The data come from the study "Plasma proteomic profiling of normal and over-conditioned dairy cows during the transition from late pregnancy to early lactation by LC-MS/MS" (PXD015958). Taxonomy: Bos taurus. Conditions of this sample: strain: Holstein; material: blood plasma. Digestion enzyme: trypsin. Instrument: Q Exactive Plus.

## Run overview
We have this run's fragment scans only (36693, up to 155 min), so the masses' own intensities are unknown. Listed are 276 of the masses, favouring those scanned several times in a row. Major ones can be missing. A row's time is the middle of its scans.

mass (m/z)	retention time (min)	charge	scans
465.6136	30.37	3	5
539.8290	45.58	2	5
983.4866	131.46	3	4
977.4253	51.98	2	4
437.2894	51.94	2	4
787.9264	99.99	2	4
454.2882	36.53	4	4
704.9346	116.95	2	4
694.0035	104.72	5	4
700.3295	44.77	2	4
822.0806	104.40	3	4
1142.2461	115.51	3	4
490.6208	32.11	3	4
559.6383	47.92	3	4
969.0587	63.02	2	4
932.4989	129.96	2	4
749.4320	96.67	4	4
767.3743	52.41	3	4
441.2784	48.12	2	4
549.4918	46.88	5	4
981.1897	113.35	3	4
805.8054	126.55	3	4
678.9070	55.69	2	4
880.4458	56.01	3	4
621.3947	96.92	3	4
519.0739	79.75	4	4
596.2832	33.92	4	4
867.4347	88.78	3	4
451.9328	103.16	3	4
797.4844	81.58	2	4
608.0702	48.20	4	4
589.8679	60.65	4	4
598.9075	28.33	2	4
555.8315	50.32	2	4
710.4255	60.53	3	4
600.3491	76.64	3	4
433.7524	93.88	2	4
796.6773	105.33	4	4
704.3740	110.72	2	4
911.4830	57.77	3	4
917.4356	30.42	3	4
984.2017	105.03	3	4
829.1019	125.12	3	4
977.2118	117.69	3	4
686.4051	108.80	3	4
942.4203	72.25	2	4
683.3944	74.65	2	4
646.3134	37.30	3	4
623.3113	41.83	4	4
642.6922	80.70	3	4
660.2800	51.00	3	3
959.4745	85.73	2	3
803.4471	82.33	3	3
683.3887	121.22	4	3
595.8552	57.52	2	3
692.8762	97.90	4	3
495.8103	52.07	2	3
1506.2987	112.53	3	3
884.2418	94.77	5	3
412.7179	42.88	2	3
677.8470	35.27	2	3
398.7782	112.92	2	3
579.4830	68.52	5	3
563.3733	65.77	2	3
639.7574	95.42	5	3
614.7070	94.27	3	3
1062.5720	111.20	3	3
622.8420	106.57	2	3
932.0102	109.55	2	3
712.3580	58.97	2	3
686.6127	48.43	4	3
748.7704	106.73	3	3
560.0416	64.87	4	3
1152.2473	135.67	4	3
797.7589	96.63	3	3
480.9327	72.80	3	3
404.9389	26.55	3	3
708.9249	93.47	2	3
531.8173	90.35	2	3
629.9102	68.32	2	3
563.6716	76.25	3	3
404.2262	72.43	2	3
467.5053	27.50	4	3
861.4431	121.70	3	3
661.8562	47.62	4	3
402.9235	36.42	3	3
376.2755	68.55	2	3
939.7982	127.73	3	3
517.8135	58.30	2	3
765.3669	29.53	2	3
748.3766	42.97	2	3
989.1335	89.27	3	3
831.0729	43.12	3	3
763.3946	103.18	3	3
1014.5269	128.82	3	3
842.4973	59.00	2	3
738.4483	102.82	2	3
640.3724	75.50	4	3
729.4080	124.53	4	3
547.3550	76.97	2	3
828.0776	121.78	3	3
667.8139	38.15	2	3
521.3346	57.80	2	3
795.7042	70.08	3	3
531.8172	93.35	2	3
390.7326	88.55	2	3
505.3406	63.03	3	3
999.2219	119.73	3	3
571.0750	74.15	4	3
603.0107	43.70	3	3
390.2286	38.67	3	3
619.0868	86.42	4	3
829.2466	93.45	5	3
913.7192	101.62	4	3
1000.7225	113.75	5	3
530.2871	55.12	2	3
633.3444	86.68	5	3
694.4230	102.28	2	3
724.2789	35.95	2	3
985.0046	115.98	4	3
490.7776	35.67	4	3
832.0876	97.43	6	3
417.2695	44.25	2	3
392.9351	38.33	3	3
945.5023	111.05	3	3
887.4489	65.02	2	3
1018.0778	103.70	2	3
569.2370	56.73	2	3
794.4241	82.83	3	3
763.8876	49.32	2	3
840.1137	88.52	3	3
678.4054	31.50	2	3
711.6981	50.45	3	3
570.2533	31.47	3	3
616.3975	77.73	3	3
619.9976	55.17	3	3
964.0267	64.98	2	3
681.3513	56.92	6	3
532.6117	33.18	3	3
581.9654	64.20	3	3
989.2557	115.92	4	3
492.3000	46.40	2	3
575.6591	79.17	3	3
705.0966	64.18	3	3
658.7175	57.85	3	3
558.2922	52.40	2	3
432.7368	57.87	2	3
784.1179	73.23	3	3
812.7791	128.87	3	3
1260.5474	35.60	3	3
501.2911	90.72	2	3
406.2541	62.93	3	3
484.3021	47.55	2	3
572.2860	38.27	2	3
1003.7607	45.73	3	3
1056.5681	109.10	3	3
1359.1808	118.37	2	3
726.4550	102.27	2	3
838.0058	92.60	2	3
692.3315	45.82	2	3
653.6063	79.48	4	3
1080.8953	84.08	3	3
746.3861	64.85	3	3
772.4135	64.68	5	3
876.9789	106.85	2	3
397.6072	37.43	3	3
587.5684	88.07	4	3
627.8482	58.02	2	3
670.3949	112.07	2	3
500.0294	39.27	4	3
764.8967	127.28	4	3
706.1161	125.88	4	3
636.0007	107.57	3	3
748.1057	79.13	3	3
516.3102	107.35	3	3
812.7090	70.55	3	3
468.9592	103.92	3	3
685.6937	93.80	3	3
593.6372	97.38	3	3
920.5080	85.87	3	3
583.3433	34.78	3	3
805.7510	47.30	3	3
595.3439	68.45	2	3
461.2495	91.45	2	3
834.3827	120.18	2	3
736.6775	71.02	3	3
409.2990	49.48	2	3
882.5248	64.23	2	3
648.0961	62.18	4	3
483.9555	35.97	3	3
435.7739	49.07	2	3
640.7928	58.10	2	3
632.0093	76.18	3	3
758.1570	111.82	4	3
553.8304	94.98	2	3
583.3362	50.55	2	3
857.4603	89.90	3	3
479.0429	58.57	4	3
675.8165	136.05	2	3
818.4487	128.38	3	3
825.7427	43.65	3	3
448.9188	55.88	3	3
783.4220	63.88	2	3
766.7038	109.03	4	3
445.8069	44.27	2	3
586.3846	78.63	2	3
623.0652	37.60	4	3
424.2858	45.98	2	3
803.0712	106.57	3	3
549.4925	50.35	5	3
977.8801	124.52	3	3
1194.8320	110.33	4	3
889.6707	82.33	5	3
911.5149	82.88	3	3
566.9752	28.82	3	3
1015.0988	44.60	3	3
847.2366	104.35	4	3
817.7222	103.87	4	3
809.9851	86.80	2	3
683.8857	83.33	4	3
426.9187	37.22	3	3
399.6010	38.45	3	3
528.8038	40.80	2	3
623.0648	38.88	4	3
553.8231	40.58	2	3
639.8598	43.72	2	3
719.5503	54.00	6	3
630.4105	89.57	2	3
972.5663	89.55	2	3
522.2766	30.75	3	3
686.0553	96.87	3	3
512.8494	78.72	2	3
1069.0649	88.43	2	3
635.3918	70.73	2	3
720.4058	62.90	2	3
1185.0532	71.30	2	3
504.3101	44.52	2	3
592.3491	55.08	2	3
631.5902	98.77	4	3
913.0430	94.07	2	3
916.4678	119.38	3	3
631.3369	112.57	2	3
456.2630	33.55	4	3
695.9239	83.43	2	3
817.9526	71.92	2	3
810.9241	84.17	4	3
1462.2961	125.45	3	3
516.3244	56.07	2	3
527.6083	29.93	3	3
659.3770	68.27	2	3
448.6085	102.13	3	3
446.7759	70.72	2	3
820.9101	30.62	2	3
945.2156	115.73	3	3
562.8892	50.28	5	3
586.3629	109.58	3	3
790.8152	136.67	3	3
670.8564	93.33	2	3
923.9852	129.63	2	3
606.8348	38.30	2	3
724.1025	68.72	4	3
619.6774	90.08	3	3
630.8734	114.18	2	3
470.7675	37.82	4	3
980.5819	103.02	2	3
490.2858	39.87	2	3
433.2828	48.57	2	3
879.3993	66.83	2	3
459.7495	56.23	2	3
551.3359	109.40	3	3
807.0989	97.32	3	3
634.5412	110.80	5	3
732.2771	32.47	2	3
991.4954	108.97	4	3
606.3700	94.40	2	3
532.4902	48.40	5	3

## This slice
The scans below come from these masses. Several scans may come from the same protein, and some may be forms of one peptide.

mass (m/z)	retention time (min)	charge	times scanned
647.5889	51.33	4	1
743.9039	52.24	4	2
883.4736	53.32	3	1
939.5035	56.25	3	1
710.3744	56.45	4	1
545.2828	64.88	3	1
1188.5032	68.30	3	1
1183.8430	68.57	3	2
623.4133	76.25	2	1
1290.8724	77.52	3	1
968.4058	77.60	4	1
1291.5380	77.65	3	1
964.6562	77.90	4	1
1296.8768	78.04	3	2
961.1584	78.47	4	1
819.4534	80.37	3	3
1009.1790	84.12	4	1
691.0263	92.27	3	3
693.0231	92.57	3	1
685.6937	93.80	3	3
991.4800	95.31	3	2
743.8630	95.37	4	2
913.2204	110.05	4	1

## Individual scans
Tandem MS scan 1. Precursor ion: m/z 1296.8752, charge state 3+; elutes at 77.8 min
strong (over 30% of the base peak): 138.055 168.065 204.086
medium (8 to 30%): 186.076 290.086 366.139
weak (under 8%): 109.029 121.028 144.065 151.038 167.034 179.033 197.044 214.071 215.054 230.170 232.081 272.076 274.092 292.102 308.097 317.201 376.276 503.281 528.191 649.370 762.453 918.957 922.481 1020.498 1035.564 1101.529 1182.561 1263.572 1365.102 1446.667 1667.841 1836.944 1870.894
Peak annotations: 317.201 [b(1) +[+229.1629]-S], 503.281 [b(2) +W], 1101.529 [b(8)], 138.055 [oxonium HexNAc fragment], 144.065 [oxonium HexNAc fragment], 168.065 [oxonium HexNAc-2H2O], 186.076 [oxonium HexNAc-H2O], 204.086 [oxonium HexNAc], 290.086 [oxonium NeuGc-H2O], 308.097 [oxonium NeuGc], 366.139 [oxonium HexHexNAc], 528.191 [oxonium Hex2HexNAc], 918.957 [Y1++], 1020.498 [Y2++], 1182.561 [Y4++], 1263.572 [Y5++], 1836.944 [Y1], 230.170 [whole tag]
Top candidate: [+229.1629]-SWPAVGNC[+57.0215]SSAIR plus an N-glycan near 2254 Da; its composition is open, taking the precursor as the M+1 isotope peak [0.90]
Protein: Hemopexin (HPX, Q3SZV7)

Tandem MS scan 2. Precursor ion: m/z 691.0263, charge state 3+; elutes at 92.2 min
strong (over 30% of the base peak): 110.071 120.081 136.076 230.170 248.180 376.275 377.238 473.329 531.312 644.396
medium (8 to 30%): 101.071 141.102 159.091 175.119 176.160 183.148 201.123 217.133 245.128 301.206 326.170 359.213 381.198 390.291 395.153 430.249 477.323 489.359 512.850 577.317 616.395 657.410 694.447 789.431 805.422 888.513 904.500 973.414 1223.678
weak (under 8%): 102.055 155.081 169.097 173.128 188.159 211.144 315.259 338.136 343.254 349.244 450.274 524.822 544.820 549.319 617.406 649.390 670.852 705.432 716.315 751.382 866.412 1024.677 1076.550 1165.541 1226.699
Peak annotations: 175.119 [y(1) +R], 716.315 [y(5)], 973.414 [y(8) +DAA], 377.238 [b(1) +[+229.1629]-F], 531.312 [b(3) +PG], 644.396 [b(4) +I], 888.513 [b(6) +PF], 1165.541 [y(10)-H2O], 349.244 [a(1)], 326.170 [internal PLD], 102.055 [immonium E], 110.071 [immonium H], 120.081 [immonium F], 230.170 [whole tag]
Top candidate: [+229.1629]-FPGIPFPLDAAVEC[+57.0215]H[+15.9949]R [0.40] or none of these [0.60]
Protein: Hemopexin (HPX, Q3SZV7), if the peptide is right

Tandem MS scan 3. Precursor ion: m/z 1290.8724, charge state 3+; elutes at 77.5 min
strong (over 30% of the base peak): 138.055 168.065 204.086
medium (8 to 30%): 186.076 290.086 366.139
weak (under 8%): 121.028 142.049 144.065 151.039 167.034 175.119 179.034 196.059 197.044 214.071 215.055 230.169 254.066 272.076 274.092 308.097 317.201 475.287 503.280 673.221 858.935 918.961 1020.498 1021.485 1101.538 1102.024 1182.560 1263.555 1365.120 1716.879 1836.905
Peak annotations: 175.119 [y(1) +R], 317.201 [b(1) +[+229.1629]-S], 503.280 [b(2) +W], 1101.538 [b(8)], 475.287 [a(2)], 138.055 [oxonium HexNAc fragment], 144.065 [oxonium HexNAc fragment], 168.065 [oxonium HexNAc-2H2O], 186.076 [oxonium HexNAc-H2O], 204.086 [oxonium HexNAc], 290.086 [oxonium NeuGc-H2O], 308.097 [oxonium NeuGc], 366.139 [oxonium HexHexNAc], 918.961 [Y1++], 1020.498 [Y2++], 1182.560 [Y4++], 1263.555 [Y5++], 1836.905 [Y1], 230.169 [whole tag]
Top candidate: [+229.1629]-SWPAVGN[+2236.7623]C[+57.0215]SSAIR [0.90]
Protein: Hemopexin (HPX, Q3SZV7)

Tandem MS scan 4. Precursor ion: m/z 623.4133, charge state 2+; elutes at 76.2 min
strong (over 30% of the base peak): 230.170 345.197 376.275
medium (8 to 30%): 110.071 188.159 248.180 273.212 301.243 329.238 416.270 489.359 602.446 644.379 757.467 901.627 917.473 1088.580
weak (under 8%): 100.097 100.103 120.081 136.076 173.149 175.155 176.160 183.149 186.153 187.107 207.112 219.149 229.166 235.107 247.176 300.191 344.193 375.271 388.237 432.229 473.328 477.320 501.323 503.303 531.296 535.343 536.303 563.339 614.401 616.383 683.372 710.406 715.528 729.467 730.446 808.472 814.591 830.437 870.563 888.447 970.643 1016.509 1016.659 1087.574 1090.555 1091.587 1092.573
Peak annotations: 376.275 [y(1) +K[+229.1629]], 489.359 [y(2) +I], 602.446 [y(3) +L], 715.528 [y(4) +L], 814.591 [y(5) +V], 901.627 [y(6) +S], 345.197 [b(1) +[+229.1629]-N[+0.9840]], 432.229 [b(2) +S], 531.296 [b(3) +V], 644.379 [b(4) +L], 757.467 [b(5) +L], 503.303 [a(3)], 616.383 [a(4)], 729.467 [a(5)], 614.401 [parent-H2O++], 300.191 [internal SVL], 230.170 [whole tag]
Top candidate: [+229.1629]-N[+0.9840]SVLLIK[+229.1629] [0.99]
Protein: Hemopexin (HPX, Q3SZV7)

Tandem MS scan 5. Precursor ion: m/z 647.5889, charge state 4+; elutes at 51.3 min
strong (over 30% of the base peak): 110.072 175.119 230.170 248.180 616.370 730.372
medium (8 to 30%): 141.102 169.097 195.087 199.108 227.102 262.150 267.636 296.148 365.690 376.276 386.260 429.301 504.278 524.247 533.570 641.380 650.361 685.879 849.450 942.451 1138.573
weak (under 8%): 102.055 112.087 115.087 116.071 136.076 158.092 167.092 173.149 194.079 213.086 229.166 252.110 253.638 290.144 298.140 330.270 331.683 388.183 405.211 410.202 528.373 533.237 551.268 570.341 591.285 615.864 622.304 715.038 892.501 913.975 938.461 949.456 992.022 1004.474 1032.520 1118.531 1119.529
Peak annotations: 175.119 [y(1) +R], 405.211 [y(3) +TE], 504.278 [y(4) +V], 730.372 [y(6) +PE], 365.690 [y(6)++], 942.451 [y(8) +PD], 650.361 [y(9)++ +K[+229.1629]], 685.879 [y(10)++ +A], 849.450 [y(14)++], 913.975 [y(15)++ +E], 992.022 [y(17)++ +GV], 169.097 [b(2) +AP], 298.140 [b(3) +E], 1004.474 [b(11)], 1118.531 [b(12) +N], 158.092 [y(1)-NH3], 388.183 [y(3)-NH3], 141.102 [a(2)], 167.092 [internal GH-CO], 195.087 [internal GH], 199.108 [internal PE-CO], 213.086 [internal PD], 227.102 [internal PE], 252.110 [internal GHG], 429.301 [internal AK[+229.1629]], 528.373 [internal VAK[+229.1629]], 570.341 [internal K[+229.1629]PD], 591.285 [internal PELGHG], 641.380 [internal AK[+229.1629]PD], 102.055 [immonium E], 110.072 [immonium H], 112.087 [immonium R-NH3], 230.170 [whole tag], 1119.529 [b(12) isotope]
Top candidate: APELGHGVEGGNVAK[+229.1629]PDPEVTER [0.99]
Protein: Hemopexin (HPX, Q3SZV7)

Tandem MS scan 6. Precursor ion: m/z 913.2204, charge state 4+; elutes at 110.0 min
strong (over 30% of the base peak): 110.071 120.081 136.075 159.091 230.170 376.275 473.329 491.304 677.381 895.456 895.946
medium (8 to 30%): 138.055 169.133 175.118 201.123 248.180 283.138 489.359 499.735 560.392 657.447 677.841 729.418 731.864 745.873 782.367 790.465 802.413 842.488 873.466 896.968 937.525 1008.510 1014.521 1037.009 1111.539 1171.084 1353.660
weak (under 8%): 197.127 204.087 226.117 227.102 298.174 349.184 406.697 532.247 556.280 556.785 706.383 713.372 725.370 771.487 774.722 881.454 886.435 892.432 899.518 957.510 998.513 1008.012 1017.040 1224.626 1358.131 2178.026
Peak annotations: 376.275 [y(1) +K[+229.1629]], 491.304 [y(2) +D], 677.381 [y(3) +W], 790.465 [y(4) +L], 937.525 [y(5) +F], 725.370 [b(4)], 406.697 [b(5)++ +S], 499.735 [b(6)++ +W], 1111.539 [b(7) +L], 556.280 [b(7)++], 1224.626 [b(8) +I], 1353.660 [b(9) +E], 745.873 [b(10)++ +H], 802.413 [b(11)++ +L], 895.456 [b(12)++ +W], 1008.012 [b(14)++ +PQ], 881.454 [b(21)+++], 873.466 [y(14)-H2O++], 886.435 [b(12)-H2O++], 201.123 [internal TV], 226.117 [internal PQ], 283.138 [internal PQG], 110.071 [immonium H], 120.081 [immonium F], 159.091 [immonium W], 230.170 [whole tag], 556.785 [b(7)++ isotope], 1008.510 [b(14)++ isotope]
Top candidate: [+229.1629]-DGWHSWLIEHLWPQGPSTVDAAFLWDK[+229.1629] [0.99]
Protein: a variant or close relative of Hemopexin (HPX, Q3SZV7)

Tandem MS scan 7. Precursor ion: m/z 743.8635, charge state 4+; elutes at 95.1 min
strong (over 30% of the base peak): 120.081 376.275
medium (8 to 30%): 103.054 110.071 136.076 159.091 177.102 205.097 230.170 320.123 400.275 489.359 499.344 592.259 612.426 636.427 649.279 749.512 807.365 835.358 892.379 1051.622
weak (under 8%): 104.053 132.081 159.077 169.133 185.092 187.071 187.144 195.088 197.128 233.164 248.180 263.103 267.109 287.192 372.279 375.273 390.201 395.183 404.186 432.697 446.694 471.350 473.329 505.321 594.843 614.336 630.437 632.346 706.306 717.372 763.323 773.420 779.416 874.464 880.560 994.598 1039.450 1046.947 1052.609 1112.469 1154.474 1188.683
Peak annotations: 376.275 [y(1) +K[+229.1629]], 489.359 [y(2) +L], 636.427 [y(3) +F], 749.512 [y(4) +L], 880.560 [y(5) +M], 994.598 [y(6) +N], 1051.622 [y(7) +G], 1188.683 [y(8) +H], 594.843 [y(8)++], 773.420 [y(11)++ +LDE], 874.464 [y(13)++ +TT], 390.201 [b(1) +[+229.1629]-C[+57.0215]], 592.259 [b(3) +SD], 649.279 [b(4) +G], 835.358 [b(5) +W], 892.379 [b(6) +G], 1039.450 [b(7) +F], 1154.474 [b(8) +D], 1046.947 [b(17)++], 1112.469 [b(18)++ +M], 471.350 [y(2)-H2O], 807.365 [a(5)], 159.077 [internal DA-CO], 177.102 [internal GF-CO], 187.071 [internal DA], 195.088 [internal HG], 205.097 [internal GF], 263.103 [internal FD], 267.109 [internal EH], 320.123 [internal GFD], 104.053 [immonium M], 110.071 [immonium H], 120.081 [immonium F], 159.091 [immonium W], 230.170 [whole tag]
Top candidate: [+229.1629]-C[+57.0215]SDGWGFDATTLDEHGNMLFLK[+229.1629] [0.99]
Protein: Hemopexin (HPX, Q3SZV7)

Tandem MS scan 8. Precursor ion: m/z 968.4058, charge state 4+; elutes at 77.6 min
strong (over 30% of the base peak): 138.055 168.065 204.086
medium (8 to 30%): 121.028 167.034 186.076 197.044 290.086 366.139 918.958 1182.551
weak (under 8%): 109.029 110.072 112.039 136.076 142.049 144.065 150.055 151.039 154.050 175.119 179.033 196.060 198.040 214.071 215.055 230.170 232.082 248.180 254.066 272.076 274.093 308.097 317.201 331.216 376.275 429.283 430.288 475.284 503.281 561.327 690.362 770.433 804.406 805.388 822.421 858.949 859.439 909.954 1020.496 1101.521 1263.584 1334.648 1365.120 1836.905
Peak annotations: 175.119 [y(1) +R], 317.201 [b(1) +[+229.1629]-S], 503.281 [b(2) +W], 770.433 [b(5) +PAV], 1101.521 [b(8) +GNC[+57.0215]], 475.284 [a(2)], 138.055 [oxonium HexNAc fragment], 144.065 [oxonium HexNAc fragment], 168.065 [oxonium HexNAc-2H2O], 186.076 [oxonium HexNAc-H2O], 204.086 [oxonium HexNAc], 290.086 [oxonium NeuGc-H2O], 308.097 [oxonium NeuGc], 366.139 [oxonium HexHexNAc], 918.958 [Y1++], 1020.496 [Y2++], 1182.551 [Y4++], 1263.584 [Y5++], 1836.905 [Y1], 230.170 [whole tag]
Top candidate: [+229.1629]-SWPAVGN[+2236.7623]C[+57.0215]SSAIR [0.90]
Protein: Hemopexin (HPX, Q3SZV7)

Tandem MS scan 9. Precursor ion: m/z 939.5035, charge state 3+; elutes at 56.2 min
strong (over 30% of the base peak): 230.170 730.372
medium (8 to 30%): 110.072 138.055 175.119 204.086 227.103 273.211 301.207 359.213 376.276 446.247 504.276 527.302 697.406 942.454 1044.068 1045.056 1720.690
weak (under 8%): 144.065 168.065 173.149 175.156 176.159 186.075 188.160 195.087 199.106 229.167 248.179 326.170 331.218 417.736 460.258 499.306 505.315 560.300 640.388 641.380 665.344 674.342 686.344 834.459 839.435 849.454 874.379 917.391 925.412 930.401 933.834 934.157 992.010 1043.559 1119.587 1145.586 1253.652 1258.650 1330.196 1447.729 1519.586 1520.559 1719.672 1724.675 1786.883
Against scan 5, the neutral mass is about 229.16 Da heavier. Recurring here: that scan's y(1), y(4), y(6), y(8), y(14)++ and y(17)++. Moved by the same mass: that scan's b(3) to 527.302.
Peak annotations: 175.119 [y(1) +R], 504.276 [y(4) +VTE], 730.372 [y(6) +PE], 942.454 [y(8) +PD], 849.454 [y(14)++], 992.010 [y(17)++ +GVE], 1258.650 [y(22)++], 839.435 [y(22)+++], 301.207 [b(1) +[+229.1629]-A], 527.302 [b(3) +PE], 640.388 [b(4) +L], 697.406 [b(5) +G], 834.459 [b(6) +H], 417.736 [b(6)++], 446.247 [b(7)++ +G], 1119.587 [b(9) +VE], 560.300 [b(9)++], 674.342 [b(12)++ +GGN], 1044.068 [b(17)++], 665.344 [b(12)-H2O++], 273.211 [a(1)], 499.306 [a(3)], 933.834 [parent-NH3+++], 195.087 [internal GH], 199.106 [internal PE-CO], 227.103 [internal PE], 326.170 [internal PEV], 641.380 [internal AK[+229.1629]PD], 110.072 [immonium H], 230.170 [whole tag]
Top candidate: [+229.1629]-APELGHGVEGGNVAK[+229.1629]PDPEVTER [0.99]
Protein: Hemopexin (HPX, Q3SZV7)

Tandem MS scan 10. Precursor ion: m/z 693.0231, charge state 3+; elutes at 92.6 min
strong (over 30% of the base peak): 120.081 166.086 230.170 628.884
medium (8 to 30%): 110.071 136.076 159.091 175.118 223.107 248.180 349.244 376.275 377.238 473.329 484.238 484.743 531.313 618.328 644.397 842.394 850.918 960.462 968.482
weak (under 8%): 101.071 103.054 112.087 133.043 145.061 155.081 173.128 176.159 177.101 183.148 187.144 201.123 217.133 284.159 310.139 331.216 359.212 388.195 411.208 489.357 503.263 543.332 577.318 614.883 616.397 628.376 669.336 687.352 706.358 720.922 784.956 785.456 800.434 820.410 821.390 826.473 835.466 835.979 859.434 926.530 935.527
Peak annotations: none made
Top candidate: unidentified

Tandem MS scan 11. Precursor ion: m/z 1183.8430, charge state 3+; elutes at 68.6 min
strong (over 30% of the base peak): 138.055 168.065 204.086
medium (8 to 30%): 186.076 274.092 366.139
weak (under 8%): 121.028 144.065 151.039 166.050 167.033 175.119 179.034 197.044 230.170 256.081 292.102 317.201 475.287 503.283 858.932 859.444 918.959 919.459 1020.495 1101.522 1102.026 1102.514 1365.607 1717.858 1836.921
Peak annotations: 175.119 [y(1) +R], 317.201 [b(1) +[+229.1629]-S], 503.283 [b(2) +W], 1101.522 [b(8)], 475.287 [a(2)], 138.055 [oxonium HexNAc fragment], 144.065 [oxonium HexNAc fragment], 168.065 [oxonium HexNAc-2H2O], 186.076 [oxonium HexNAc-H2O], 204.086 [oxonium HexNAc], 274.092 [oxonium NeuAc-H2O], 292.102 [oxonium NeuAc], 366.139 [oxonium HexHexNAc], 918.959 [Y1++], 1020.495 [Y2++], 1836.921 [Y1], 230.170 [whole tag], 919.459 [Y1++ isotope]
Top candidate: [+229.1629]-SWPAVGN[+1913.6770]C[+57.0215]SSAIR with an M+2 precursor [0.90]
Protein: Hemopexin (HPX, Q3SZV7)

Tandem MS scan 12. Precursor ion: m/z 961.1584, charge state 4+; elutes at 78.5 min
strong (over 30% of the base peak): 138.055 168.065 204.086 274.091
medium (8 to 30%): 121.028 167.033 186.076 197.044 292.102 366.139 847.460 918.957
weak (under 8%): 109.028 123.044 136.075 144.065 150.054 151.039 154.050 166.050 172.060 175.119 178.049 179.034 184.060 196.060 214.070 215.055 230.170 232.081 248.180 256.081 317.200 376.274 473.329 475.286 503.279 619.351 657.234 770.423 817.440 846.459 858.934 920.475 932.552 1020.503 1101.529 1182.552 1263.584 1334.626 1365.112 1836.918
Peak annotations: 175.119 [y(1) +R], 317.200 [b(1) +[+229.1629]-S], 503.279 [b(2) +W], 1101.529 [b(8)], 475.286 [a(2)], 138.055 [oxonium HexNAc fragment], 144.065 [oxonium HexNAc fragment], 168.065 [oxonium HexNAc-2H2O], 186.076 [oxonium HexNAc-H2O], 204.086 [oxonium HexNAc], 274.091 [oxonium NeuAc-H2O], 292.102 [oxonium NeuAc], 366.139 [oxonium HexHexNAc], 657.234 [oxonium HexHexNAcNeuAc], 918.957 [Y1++], 1020.503 [Y2++], 1182.552 [Y4++], 1263.584 [Y5++], 1836.918 [Y1], 230.170 [whole tag]
Top candidate: [+229.1629]-SWPAVGNC[+57.0215]SSAIR carrying about 2206 Da of N-glycan of unsettled composition, taking the precursor as the M+2 isotope peak [0.90]
Protein: Hemopexin (HPX, Q3SZV7)

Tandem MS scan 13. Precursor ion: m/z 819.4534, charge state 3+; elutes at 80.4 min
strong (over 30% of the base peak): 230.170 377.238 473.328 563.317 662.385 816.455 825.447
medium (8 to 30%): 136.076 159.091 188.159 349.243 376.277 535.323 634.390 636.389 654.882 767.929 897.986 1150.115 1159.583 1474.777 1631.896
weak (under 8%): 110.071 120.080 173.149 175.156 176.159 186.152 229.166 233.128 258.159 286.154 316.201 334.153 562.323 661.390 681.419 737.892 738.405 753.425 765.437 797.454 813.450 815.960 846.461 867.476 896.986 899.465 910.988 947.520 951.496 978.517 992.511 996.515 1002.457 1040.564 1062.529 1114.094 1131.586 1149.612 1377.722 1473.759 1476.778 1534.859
Peak annotations: 376.277 [y(1) +K[+229.1629]], 473.328 [y(2) +P], 636.389 [y(3) +Y], 765.437 [y(4) +E], 951.496 [y(6) +GE], 654.882 [y(7)++ +K[+229.1629]], 1534.859 [y(9) +PE], 767.929 [y(9)++], 1631.896 [y(10) +P], 816.455 [y(10)++], 897.986 [y(11)++ +Y], 947.520 [y(12)++ +V], 1040.564 [y(13)++ +W], 377.238 [b(1) +[+229.1629]-F], 563.317 [b(2) +W], 662.385 [b(3) +V], 825.447 [b(4) +Y], 753.425 [b(8)++], 846.461 [b(10)++ +GE], 910.988 [b(11)++ +E], 992.511 [b(12)++ +Y], 349.243 [a(1)], 535.323 [a(2)], 634.390 [a(3)], 797.454 [a(4)], 813.450 [parent-H2O+++], 258.159 [internal WV-CO], 286.154 [internal WV], 867.476 [internal PPEK[+229.1629]GE], 899.465 [internal PEK[+229.1629]GEE], 120.080 [immonium F], 136.076 [immonium Y], 159.091 [immonium W], 230.170 [whole tag]
Top candidate: [+229.1629]-FWVYPPEK[+229.1629]GEEYPK[+229.1629] [0.99]
Protein: Hemopexin (HPX, Q3SZV7)

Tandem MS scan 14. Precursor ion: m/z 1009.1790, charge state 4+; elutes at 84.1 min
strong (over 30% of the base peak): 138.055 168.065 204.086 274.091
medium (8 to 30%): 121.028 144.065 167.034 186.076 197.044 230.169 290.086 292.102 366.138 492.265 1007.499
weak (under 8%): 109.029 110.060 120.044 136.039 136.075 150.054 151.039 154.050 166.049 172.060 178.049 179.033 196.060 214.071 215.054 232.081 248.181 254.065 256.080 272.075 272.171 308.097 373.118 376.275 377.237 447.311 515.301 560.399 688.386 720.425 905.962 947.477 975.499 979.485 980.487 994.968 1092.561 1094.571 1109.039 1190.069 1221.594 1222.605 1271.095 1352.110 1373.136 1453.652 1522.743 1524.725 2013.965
Peak annotations: 272.171 [y(2) +PR], 1222.605 [y(11)], 377.237 [b(1) +[+229.1629]-F], 492.265 [b(2) +D], 688.386 [b(4) +PV], 975.499 [b(7) +TGE], 138.055 [oxonium HexNAc fragment], 144.065 [oxonium HexNAc fragment], 168.065 [oxonium HexNAc-2H2O], 186.076 [oxonium HexNAc-H2O], 204.086 [oxonium HexNAc], 274.091 [oxonium NeuAc-H2O], 290.086 [oxonium NeuGc-H2O], 292.102 [oxonium NeuAc], 308.097 [oxonium NeuGc], 366.138 [oxonium HexHexNAc], 905.962 [Y0++], 1007.499 [Y1++], 1109.039 [Y2++], 1190.069 [Y3++], 1271.095 [Y4++], 1352.110 [Y5++], 136.075 [immonium Y], 230.169 [whole tag]
Top candidate: [+229.1629]-FDPVTGEVN[+2220.7674]STYPR with an M+2 precursor [0.90]
Protein: Hemopexin (HPX, Q3SZV7)

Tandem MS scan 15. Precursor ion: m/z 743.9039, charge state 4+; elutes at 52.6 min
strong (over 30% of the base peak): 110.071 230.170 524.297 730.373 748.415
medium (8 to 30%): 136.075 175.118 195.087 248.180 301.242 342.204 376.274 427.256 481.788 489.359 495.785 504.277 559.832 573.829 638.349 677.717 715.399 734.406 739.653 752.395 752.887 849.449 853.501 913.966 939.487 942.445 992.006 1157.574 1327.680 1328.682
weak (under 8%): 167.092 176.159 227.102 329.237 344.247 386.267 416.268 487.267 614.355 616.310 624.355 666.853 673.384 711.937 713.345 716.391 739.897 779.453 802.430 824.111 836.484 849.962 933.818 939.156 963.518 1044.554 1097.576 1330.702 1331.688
Compared with scan 9, this peptide measures about 156.10 Da heavier. Shared peaks include scan 9's y(1), y(4), y(6), y(8), y(14)++ and y(17)++. Moved by the same mass, divided by the ion's charge: that scan's b(5) to 853.501 (b(6) here), b(6)++ to 495.785 (b(7)++ here), b(7)++ to 524.297 (b(8)++ here), b(9)++ to 638.349 (b(10)++ here), b(12)++ to 752.395 (b(13)++ here).
Peak annotations: 175.118 [y(1) +R], 504.277 [y(4) +VTE], 730.373 [y(6) +PE], 942.445 [y(8) +PD], 849.449 [y(14)++], 913.966 [y(15)++ +E], 963.518 [y(16)++ +V], 992.006 [y(17)++ +G], 386.267 [b(1) +[+229.1629]-R], 342.204 [b(4)++ +APE], 853.501 [b(6) +LG], 427.256 [b(6)++], 495.785 [b(7)++ +H], 524.297 [b(8)++ +G], 573.829 [b(9)++ +V], 638.349 [b(10)++ +E], 666.853 [b(11)++ +G], 752.395 [b(13)++ +GN], 677.717 [b(16)+++ +VAK[+229.1629]], 748.415 [b(18)+++ +PD], 713.345 [y(6)-NH3], 779.453 [b(5)-NH3], 836.484 [b(6)-NH3], 487.267 [b(7)-NH3++], 739.653 [parent-NH3++++], 167.092 [internal GH-CO], 195.087 [internal GH], 227.102 [internal PE], 110.071 [immonium H], 230.170 [whole tag], 739.897 [parent-NH3++++ isotope]
Top candidate: [+229.1629]-RAPELGHGVEGGNVAK[+229.1629]PDPEVTER [0.99]
Protein: Hemopexin (HPX, Q3SZV7)

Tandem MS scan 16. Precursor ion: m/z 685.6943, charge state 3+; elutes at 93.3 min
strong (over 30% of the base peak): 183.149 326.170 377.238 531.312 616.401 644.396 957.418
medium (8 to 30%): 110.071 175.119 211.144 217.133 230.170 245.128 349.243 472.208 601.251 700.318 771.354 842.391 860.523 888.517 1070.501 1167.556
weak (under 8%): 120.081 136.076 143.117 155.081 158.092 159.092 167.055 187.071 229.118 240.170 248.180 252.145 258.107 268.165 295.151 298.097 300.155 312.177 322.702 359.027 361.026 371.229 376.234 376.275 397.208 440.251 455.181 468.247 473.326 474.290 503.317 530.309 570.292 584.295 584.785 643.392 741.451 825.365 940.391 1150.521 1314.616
Peak annotations: 175.119 [y(1) +R], 312.177 [y(2) +H], 472.208 [y(3) +C[+57.0215]], 601.251 [y(4) +E], 700.318 [y(5) +V], 771.354 [y(6) +A], 842.391 [y(7) +A], 957.418 [y(8) +D], 1070.501 [y(9) +L], 1167.556 [y(10) +P], 1314.616 [y(11) +F], 377.238 [b(1) +[+229.1629]-F], 474.290 [b(2) +P], 531.312 [b(3) +G], 644.396 [b(4) +I], 741.451 [b(5) +P], 888.517 [b(6) +F], 158.092 [y(1)-NH3], 295.151 [y(2)-NH3], 455.181 [y(3)-NH3], 825.365 [y(7)-NH3], 940.391 [y(8)-NH3], 1150.521 [y(10)-NH3], 349.243 [a(1)], 503.317 [a(3)], 616.401 [a(4)], 860.523 [a(6)], 155.081 [internal PG], 183.149 [internal IP-CO], 187.071 [internal DA], 211.144 [internal IP], 217.133 [internal PF-CO], 229.118 [internal LD], 245.128 [internal PF], 258.107 [internal DAA], 268.165 [internal PGI], 298.097 [internal C[+57.0215]H], 300.155 [internal LDA], 326.170 [internal PLD], 397.208 [internal PLDA], 468.247 [internal PLDAA], 570.292 [internal PFPLD], 110.071 [immonium H], 120.081 [immonium F], 230.170 [whole tag]
Top candidate: [+229.1629]-FPGIPFPLDAAVEC[+57.0215]HR [0.99]
Protein: Hemopexin (HPX, Q3SZV7)

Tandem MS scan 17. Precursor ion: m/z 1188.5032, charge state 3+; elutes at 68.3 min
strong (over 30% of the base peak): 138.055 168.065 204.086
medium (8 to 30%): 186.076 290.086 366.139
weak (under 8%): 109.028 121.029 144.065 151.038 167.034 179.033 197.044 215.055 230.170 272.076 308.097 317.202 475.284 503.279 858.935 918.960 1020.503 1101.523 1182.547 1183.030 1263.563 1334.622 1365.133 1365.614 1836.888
Peak annotations: 317.202 [b(1) +[+229.1629]-S], 503.279 [b(2) +W], 1101.523 [b(8)], 475.284 [a(2)], 138.055 [oxonium HexNAc fragment], 144.065 [oxonium HexNAc fragment], 168.065 [oxonium HexNAc-2H2O], 186.076 [oxonium HexNAc-H2O], 204.086 [oxonium HexNAc], 290.086 [oxonium NeuGc-H2O], 308.097 [oxonium NeuGc], 366.139 [oxonium HexHexNAc], 918.960 [Y1++], 1020.503 [Y2++], 1182.547 [Y4++], 1263.563 [Y5++], 1836.888 [Y1], 230.170 [whole tag]
Top candidate: [+229.1629]-SWPAVGN[+1929.6719]C[+57.0215]SSAIR [0.90]
Protein: Hemopexin (HPX, Q3SZV7)

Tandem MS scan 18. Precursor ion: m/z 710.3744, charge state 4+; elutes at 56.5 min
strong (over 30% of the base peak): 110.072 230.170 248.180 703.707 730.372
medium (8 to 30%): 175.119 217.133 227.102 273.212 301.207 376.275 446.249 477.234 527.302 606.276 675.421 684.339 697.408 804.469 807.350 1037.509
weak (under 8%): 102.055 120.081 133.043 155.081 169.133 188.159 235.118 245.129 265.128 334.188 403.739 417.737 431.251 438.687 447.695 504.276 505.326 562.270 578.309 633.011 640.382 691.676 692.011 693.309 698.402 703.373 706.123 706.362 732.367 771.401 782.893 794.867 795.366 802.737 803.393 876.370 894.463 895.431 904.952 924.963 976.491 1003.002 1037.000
Peak annotations: 175.119 [y(1) +R], 504.276 [y(4) +VTE], 730.372 [y(6) +PE], 924.963 [y(15)++], 1003.002 [y(17)++ +GV], 771.401 [y(20)+++ +LGH], 301.207 [b(1) +[+229.1629]-A], 527.302 [b(3) +PE], 640.382 [b(4) +L], 697.408 [b(5) +G], 417.737 [b(6)++ +H], 446.249 [b(7)++ +G], 703.707 [b(17)+++], 273.212 [a(1)], 706.123 [parent-NH3++++], 227.102 [internal PE], 102.055 [immonium E], 110.072 [immonium H], 230.170 [whole tag]
Top candidate: [+229.1629]-APELGHGVEGGNVAK[+229.1629]PDPEVTER + a sodium ion in place of a proton (+21.982 Da) (site open) [0.40] or none of these [0.60]
Protein: Hemopexin (HPX, Q3SZV7), if the peptide is right

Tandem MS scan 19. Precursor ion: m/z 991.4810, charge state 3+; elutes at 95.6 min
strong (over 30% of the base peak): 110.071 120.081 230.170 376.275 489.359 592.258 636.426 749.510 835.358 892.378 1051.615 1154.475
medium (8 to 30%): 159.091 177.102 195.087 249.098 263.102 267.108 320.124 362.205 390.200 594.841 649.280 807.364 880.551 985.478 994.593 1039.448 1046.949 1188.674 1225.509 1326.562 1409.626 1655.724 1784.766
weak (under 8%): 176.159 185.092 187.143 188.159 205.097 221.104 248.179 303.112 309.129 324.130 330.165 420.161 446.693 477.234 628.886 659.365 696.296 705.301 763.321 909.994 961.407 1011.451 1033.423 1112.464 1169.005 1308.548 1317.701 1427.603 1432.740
Same neutral mass as scan 7, in a different charge state and at about the same time. Recurring here: scan 7's y(2), y(3), y(4), y(5), y(6), y(7), y(8) and y(8)++.
Peak annotations: 376.275 [y(1) +K[+229.1629]], 489.359 [y(2) +L], 636.426 [y(3) +F], 749.510 [y(4) +L], 880.551 [y(5) +M], 994.593 [y(6) +N], 1051.615 [y(7) +G], 1188.674 [y(8) +H], 594.841 [y(8)++], 659.365 [y(9)++ +E], 1432.740 [y(10) +D], 390.200 [b(1) +[+229.1629]-C[+57.0215]], 477.234 [b(2) +S], 592.258 [b(3) +D], 649.280 [b(4) +G], 835.358 [b(5) +W], 892.378 [b(6) +G], 1039.448 [b(7) +F], 1154.475 [b(8) +D], 1225.509 [b(9) +A], 1326.562 [b(10) +T], 1427.603 [b(11) +T], 1655.724 [b(13) +LD], 1784.766 [b(14) +E], 961.407 [b(15)++ +H], 1046.949 [b(17)++ +GN], 1112.464 [b(18)++ +M], 1169.005 [b(19)++ +L], 1308.548 [b(10)-H2O], 362.205 [a(1)], 807.364 [a(5)], 1011.451 [a(7)], 985.478 [parent-H2O+++], 177.102 [internal GF-CO], 195.087 [internal HG], 205.097 [internal GF], 249.098 [internal EH-H2O], 263.102 [internal FD], 267.108 [internal EH], 303.112 [internal GNM], 309.129 [internal HGN], 320.124 [internal GFD], 324.130 [internal EHG], 330.165 [internal TLD], 110.071 [immonium H], 120.081 [immonium F], 159.091 [immonium W], 230.170 [whole tag]
Top candidate: [+229.1629]-C[+57.0215]SDGWGFDATTLDEHGNMLFLK[+229.1629] [0.99]
Protein: Hemopexin (HPX, Q3SZV7)

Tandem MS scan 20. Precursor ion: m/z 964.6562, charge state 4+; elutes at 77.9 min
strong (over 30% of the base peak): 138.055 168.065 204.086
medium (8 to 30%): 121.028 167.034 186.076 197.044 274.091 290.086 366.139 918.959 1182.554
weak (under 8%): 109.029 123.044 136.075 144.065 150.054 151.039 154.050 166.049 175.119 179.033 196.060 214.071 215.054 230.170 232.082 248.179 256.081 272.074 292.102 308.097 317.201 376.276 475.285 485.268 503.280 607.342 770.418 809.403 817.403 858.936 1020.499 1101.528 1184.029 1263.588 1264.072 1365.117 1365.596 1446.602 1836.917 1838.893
Peak annotations: 175.119 [y(1) +R], 317.201 [b(1) +[+229.1629]-S], 503.280 [b(2) +W], 1101.528 [b(8)], 485.268 [b(2)-H2O], 475.285 [a(2)], 138.055 [oxonium HexNAc fragment], 144.065 [oxonium HexNAc fragment], 168.065 [oxonium HexNAc-2H2O], 186.076 [oxonium HexNAc-H2O], 204.086 [oxonium HexNAc], 274.091 [oxonium NeuAc-H2O], 290.086 [oxonium NeuGc-H2O], 292.102 [oxonium NeuAc], 308.097 [oxonium NeuGc], 366.139 [oxonium HexHexNAc], 817.403 [Y0++], 918.959 [Y1++], 1020.499 [Y2++], 1182.554 [Y4++], 1263.588 [Y5++], 1836.917 [Y1], 230.170 [whole tag]
Top candidate: [+229.1629]-SWPAVGN[+2220.7674]C[+57.0215]SSAIR with an M+1 precursor [0.90]
Protein: Hemopexin (HPX, Q3SZV7)

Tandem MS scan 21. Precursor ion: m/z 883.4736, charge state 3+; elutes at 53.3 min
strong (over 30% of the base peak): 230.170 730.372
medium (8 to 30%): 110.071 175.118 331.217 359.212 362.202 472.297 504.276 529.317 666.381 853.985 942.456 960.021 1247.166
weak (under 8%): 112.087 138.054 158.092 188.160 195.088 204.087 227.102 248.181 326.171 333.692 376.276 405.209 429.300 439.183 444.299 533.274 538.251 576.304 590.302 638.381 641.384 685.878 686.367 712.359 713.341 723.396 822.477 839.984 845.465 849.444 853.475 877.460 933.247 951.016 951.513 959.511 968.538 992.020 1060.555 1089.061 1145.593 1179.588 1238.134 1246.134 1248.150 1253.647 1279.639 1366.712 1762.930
Relative to scan 5, this peptide measures about 61.07 Da heavier. Recurring here: that scan's y(1), y(3), y(4), y(6), y(8), y(10)++, y(14)++ and y(17)++. Shifted by that mass: that scan's b(3) to 359.212 (b(1) here), b(12) to 1179.588 (b(10) here).
Peak annotations: 175.118 [y(1) +R], 405.209 [y(3) +TE], 504.276 [y(4) +V], 730.372 [y(6) +PE], 942.456 [y(8) +PD], 685.878 [y(10)++ +AK[+229.1629]], 849.444 [y(14)++], 992.020 [y(17)++ +GVE], 1060.555 [y(18)++ +H], 1089.061 [y(19)++ +G], 1145.593 [y(20)++ +L], 359.212 [b(1) +[+229.1629]-E], 472.297 [b(2) +L], 529.317 [b(3) +G], 666.381 [b(4) +H], 333.692 [b(4)++], 723.396 [b(5) +G], 362.202 [b(5)++], 822.477 [b(6) +V], 951.513 [b(7) +E], 533.274 [b(9)++ +GG], 1179.588 [b(10) +N], 590.302 [b(10)++], 853.985 [b(13)++ +VAK[+229.1629]], 960.021 [b(15)++ +PD], 158.092 [y(1)-NH3], 712.359 [y(6)-H2O], 713.341 [y(6)-NH3], 845.465 [b(13)-NH3++], 951.016 [b(15)-H2O++], 331.217 [a(1)], 444.299 [a(2)], 638.381 [a(4)], 877.460 [parent-H2O+++], 195.088 [internal GH], 227.102 [internal PE], 326.171 [internal PEV], 429.300 [internal AK[+229.1629]], 439.183 [internal PDPE], 538.251 [internal PDPEV], 641.384 [internal AK[+229.1629]PD], 110.071 [immonium H], 112.087 [immonium R-NH3], 230.170 [whole tag]
Top candidate: [+229.1629]-ELGHGVEGGNVAK[+229.1629]PDPEVTER [0.99]
Protein: Hemopexin (HPX, Q3SZV7)

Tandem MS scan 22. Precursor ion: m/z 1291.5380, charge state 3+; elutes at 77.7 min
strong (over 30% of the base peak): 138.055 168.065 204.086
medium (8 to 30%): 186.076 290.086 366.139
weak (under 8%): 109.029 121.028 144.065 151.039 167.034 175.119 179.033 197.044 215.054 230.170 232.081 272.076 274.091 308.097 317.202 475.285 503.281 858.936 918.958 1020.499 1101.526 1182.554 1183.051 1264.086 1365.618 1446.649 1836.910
Peak annotations: 175.119 [y(1) +R], 317.202 [b(1) +[+229.1629]-S], 503.281 [b(2) +W], 1101.526 [b(8)], 475.285 [a(2)], 138.055 [oxonium HexNAc fragment], 144.065 [oxonium HexNAc fragment], 168.065 [oxonium HexNAc-2H2O], 186.076 [oxonium HexNAc-H2O], 204.086 [oxonium HexNAc], 290.086 [oxonium NeuGc-H2O], 308.097 [oxonium NeuGc], 366.139 [oxonium HexHexNAc], 918.958 [Y1++], 1020.499 [Y2++], 1182.554 [Y4++], 1836.910 [Y1], 230.170 [whole tag], 1183.051 [Y4++ isotope]
Top candidate: [+229.1629]-SWPAVGN[+2236.7623]C[+57.0215]SSAIR with an M+2 precursor [0.90]
Protein: Hemopexin (HPX, Q3SZV7)

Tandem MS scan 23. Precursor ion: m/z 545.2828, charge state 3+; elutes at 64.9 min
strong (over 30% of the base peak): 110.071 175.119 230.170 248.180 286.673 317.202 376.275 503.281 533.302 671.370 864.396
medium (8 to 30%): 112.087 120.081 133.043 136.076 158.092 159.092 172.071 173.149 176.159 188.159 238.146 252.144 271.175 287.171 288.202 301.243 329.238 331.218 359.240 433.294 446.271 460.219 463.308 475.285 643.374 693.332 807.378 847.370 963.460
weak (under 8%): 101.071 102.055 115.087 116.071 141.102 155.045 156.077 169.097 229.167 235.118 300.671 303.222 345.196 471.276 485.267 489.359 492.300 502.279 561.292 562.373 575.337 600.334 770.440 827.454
Peak annotations: 175.119 [y(1) +R], 288.202 [y(2) +I], 359.240 [y(3) +A], 446.271 [y(4) +S], 533.302 [y(5) +S], 693.332 [y(6) +C[+57.0215]], 807.378 [y(7) +N], 864.396 [y(8) +G], 963.460 [y(9) +V], 317.202 [b(1) +[+229.1629]-S], 503.281 [b(2) +W], 600.334 [b(3) +P], 671.370 [b(4) +A], 770.440 [b(5) +V], 827.454 [b(6) +G], 158.092 [y(1)-NH3], 271.175 [y(2)-NH3], 847.370 [y(8)-NH3], 485.267 [b(2)-H2O], 475.285 [a(2)], 643.374 [a(4)], 141.102 [internal PA-CO], 169.097 [internal PA], 172.071 [internal GN], 112.087 [immonium R-NH3], 133.043 [immonium C(cam)], 159.092 [immonium W], 230.170 [whole tag]
Top candidate: [+229.1629]-SWPAVGNC[+57.0215]SSAIR [0.99]
Protein: Hemopexin (HPX, Q3SZV7)

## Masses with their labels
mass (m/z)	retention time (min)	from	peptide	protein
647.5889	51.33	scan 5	APELGHGVEGGNVAK[+229.1629]PDPEVTER	HPX
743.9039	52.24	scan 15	[+229.1629]-RAPELGHGVEGGNVAK[+229.1629]PDPEVTER	HPX
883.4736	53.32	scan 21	[+229.1629]-ELGHGVEGGNVAK[+229.1629]PDPEVTER	HPX
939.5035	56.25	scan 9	[+229.1629]-APELGHGVEGGNVAK[+229.1629]PDPEVTER	HPX
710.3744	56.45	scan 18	[+229.1629]-APELGHGVEGGNVAK[+229.1629]PDPEVTER and a sodium ion in place of a proton (+21.982 Da), position not fixed by the fragments (only a guess)	HPX, if the peptide is right
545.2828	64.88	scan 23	[+229.1629]-SWPAVGNC[+57.0215]SSAIR	HPX
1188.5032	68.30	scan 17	[+229.1629]-SWPAVGN[+1929.6719]C[+57.0215]SSAIR	HPX
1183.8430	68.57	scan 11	[+229.1629]-SWPAVGN[+1913.6770]C[+57.0215]SSAIR with an M+2 precursor	HPX
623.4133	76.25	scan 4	[+229.1629]-N[+0.9840]SVLLIK[+229.1629]	HPX
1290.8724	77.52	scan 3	[+229.1629]-SWPAVGN[+2236.7623]C[+57.0215]SSAIR	HPX
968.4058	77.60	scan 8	[+229.1629]-SWPAVGN[+2236.7623]C[+57.0215]SSAIR	HPX
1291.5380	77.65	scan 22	[+229.1629]-SWPAVGN[+2236.7623]C[+57.0215]SSAIR with an M+2 precursor	HPX
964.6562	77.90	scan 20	[+229.1629]-SWPAVGN[+2220.7674]C[+57.0215]SSAIR with an M+1 precursor	HPX
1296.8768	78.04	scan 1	[+229.1629]-SWPAVGNC[+57.0215]SSAIR with an N-glycan of about 2254 Da, composition not settled, taking the precursor as the M+1 isotope peak	HPX
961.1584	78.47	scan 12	[+229.1629]-SWPAVGNC[+57.0215]SSAIR with an N-glycan of about 2206 Da, composition not settled, taking the precursor as the M+2 isotope peak	HPX
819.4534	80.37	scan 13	[+229.1629]-FWVYPPEK[+229.1629]GEEYPK[+229.1629]	HPX
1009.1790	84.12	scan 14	[+229.1629]-FDPVTGEVN[+2220.7674]STYPR with an M+2 precursor	HPX
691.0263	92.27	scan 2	[+229.1629]-FPGIPFPLDAAVEC[+57.0215]H[+15.9949]R (only a guess)	HPX, if the peptide is right
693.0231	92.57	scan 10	not assigned	-
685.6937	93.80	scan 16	[+229.1629]-FPGIPFPLDAAVEC[+57.0215]HR	HPX
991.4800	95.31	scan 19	[+229.1629]-C[+57.0215]SDGWGFDATTLDEHGNMLFLK[+229.1629]	HPX
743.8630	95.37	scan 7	[+229.1629]-C[+57.0215]SDGWGFDATTLDEHGNMLFLK[+229.1629]	HPX
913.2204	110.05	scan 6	[+229.1629]-DGWHSWLIEHLWPQGPSTVDAAFLWDK[+229.1629]	a variant or close relative of HPX

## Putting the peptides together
- Scans 1, 3, 4, 5, 6, 7, 8, 9, 11, 12, 13, 14, 15, 16, 17, 19, 20, 21, 22 and 23: 10 peptides of Hemopexin (HPX, Q3SZV7) or of its close relatives. Scans 2 and 18 may belong here too.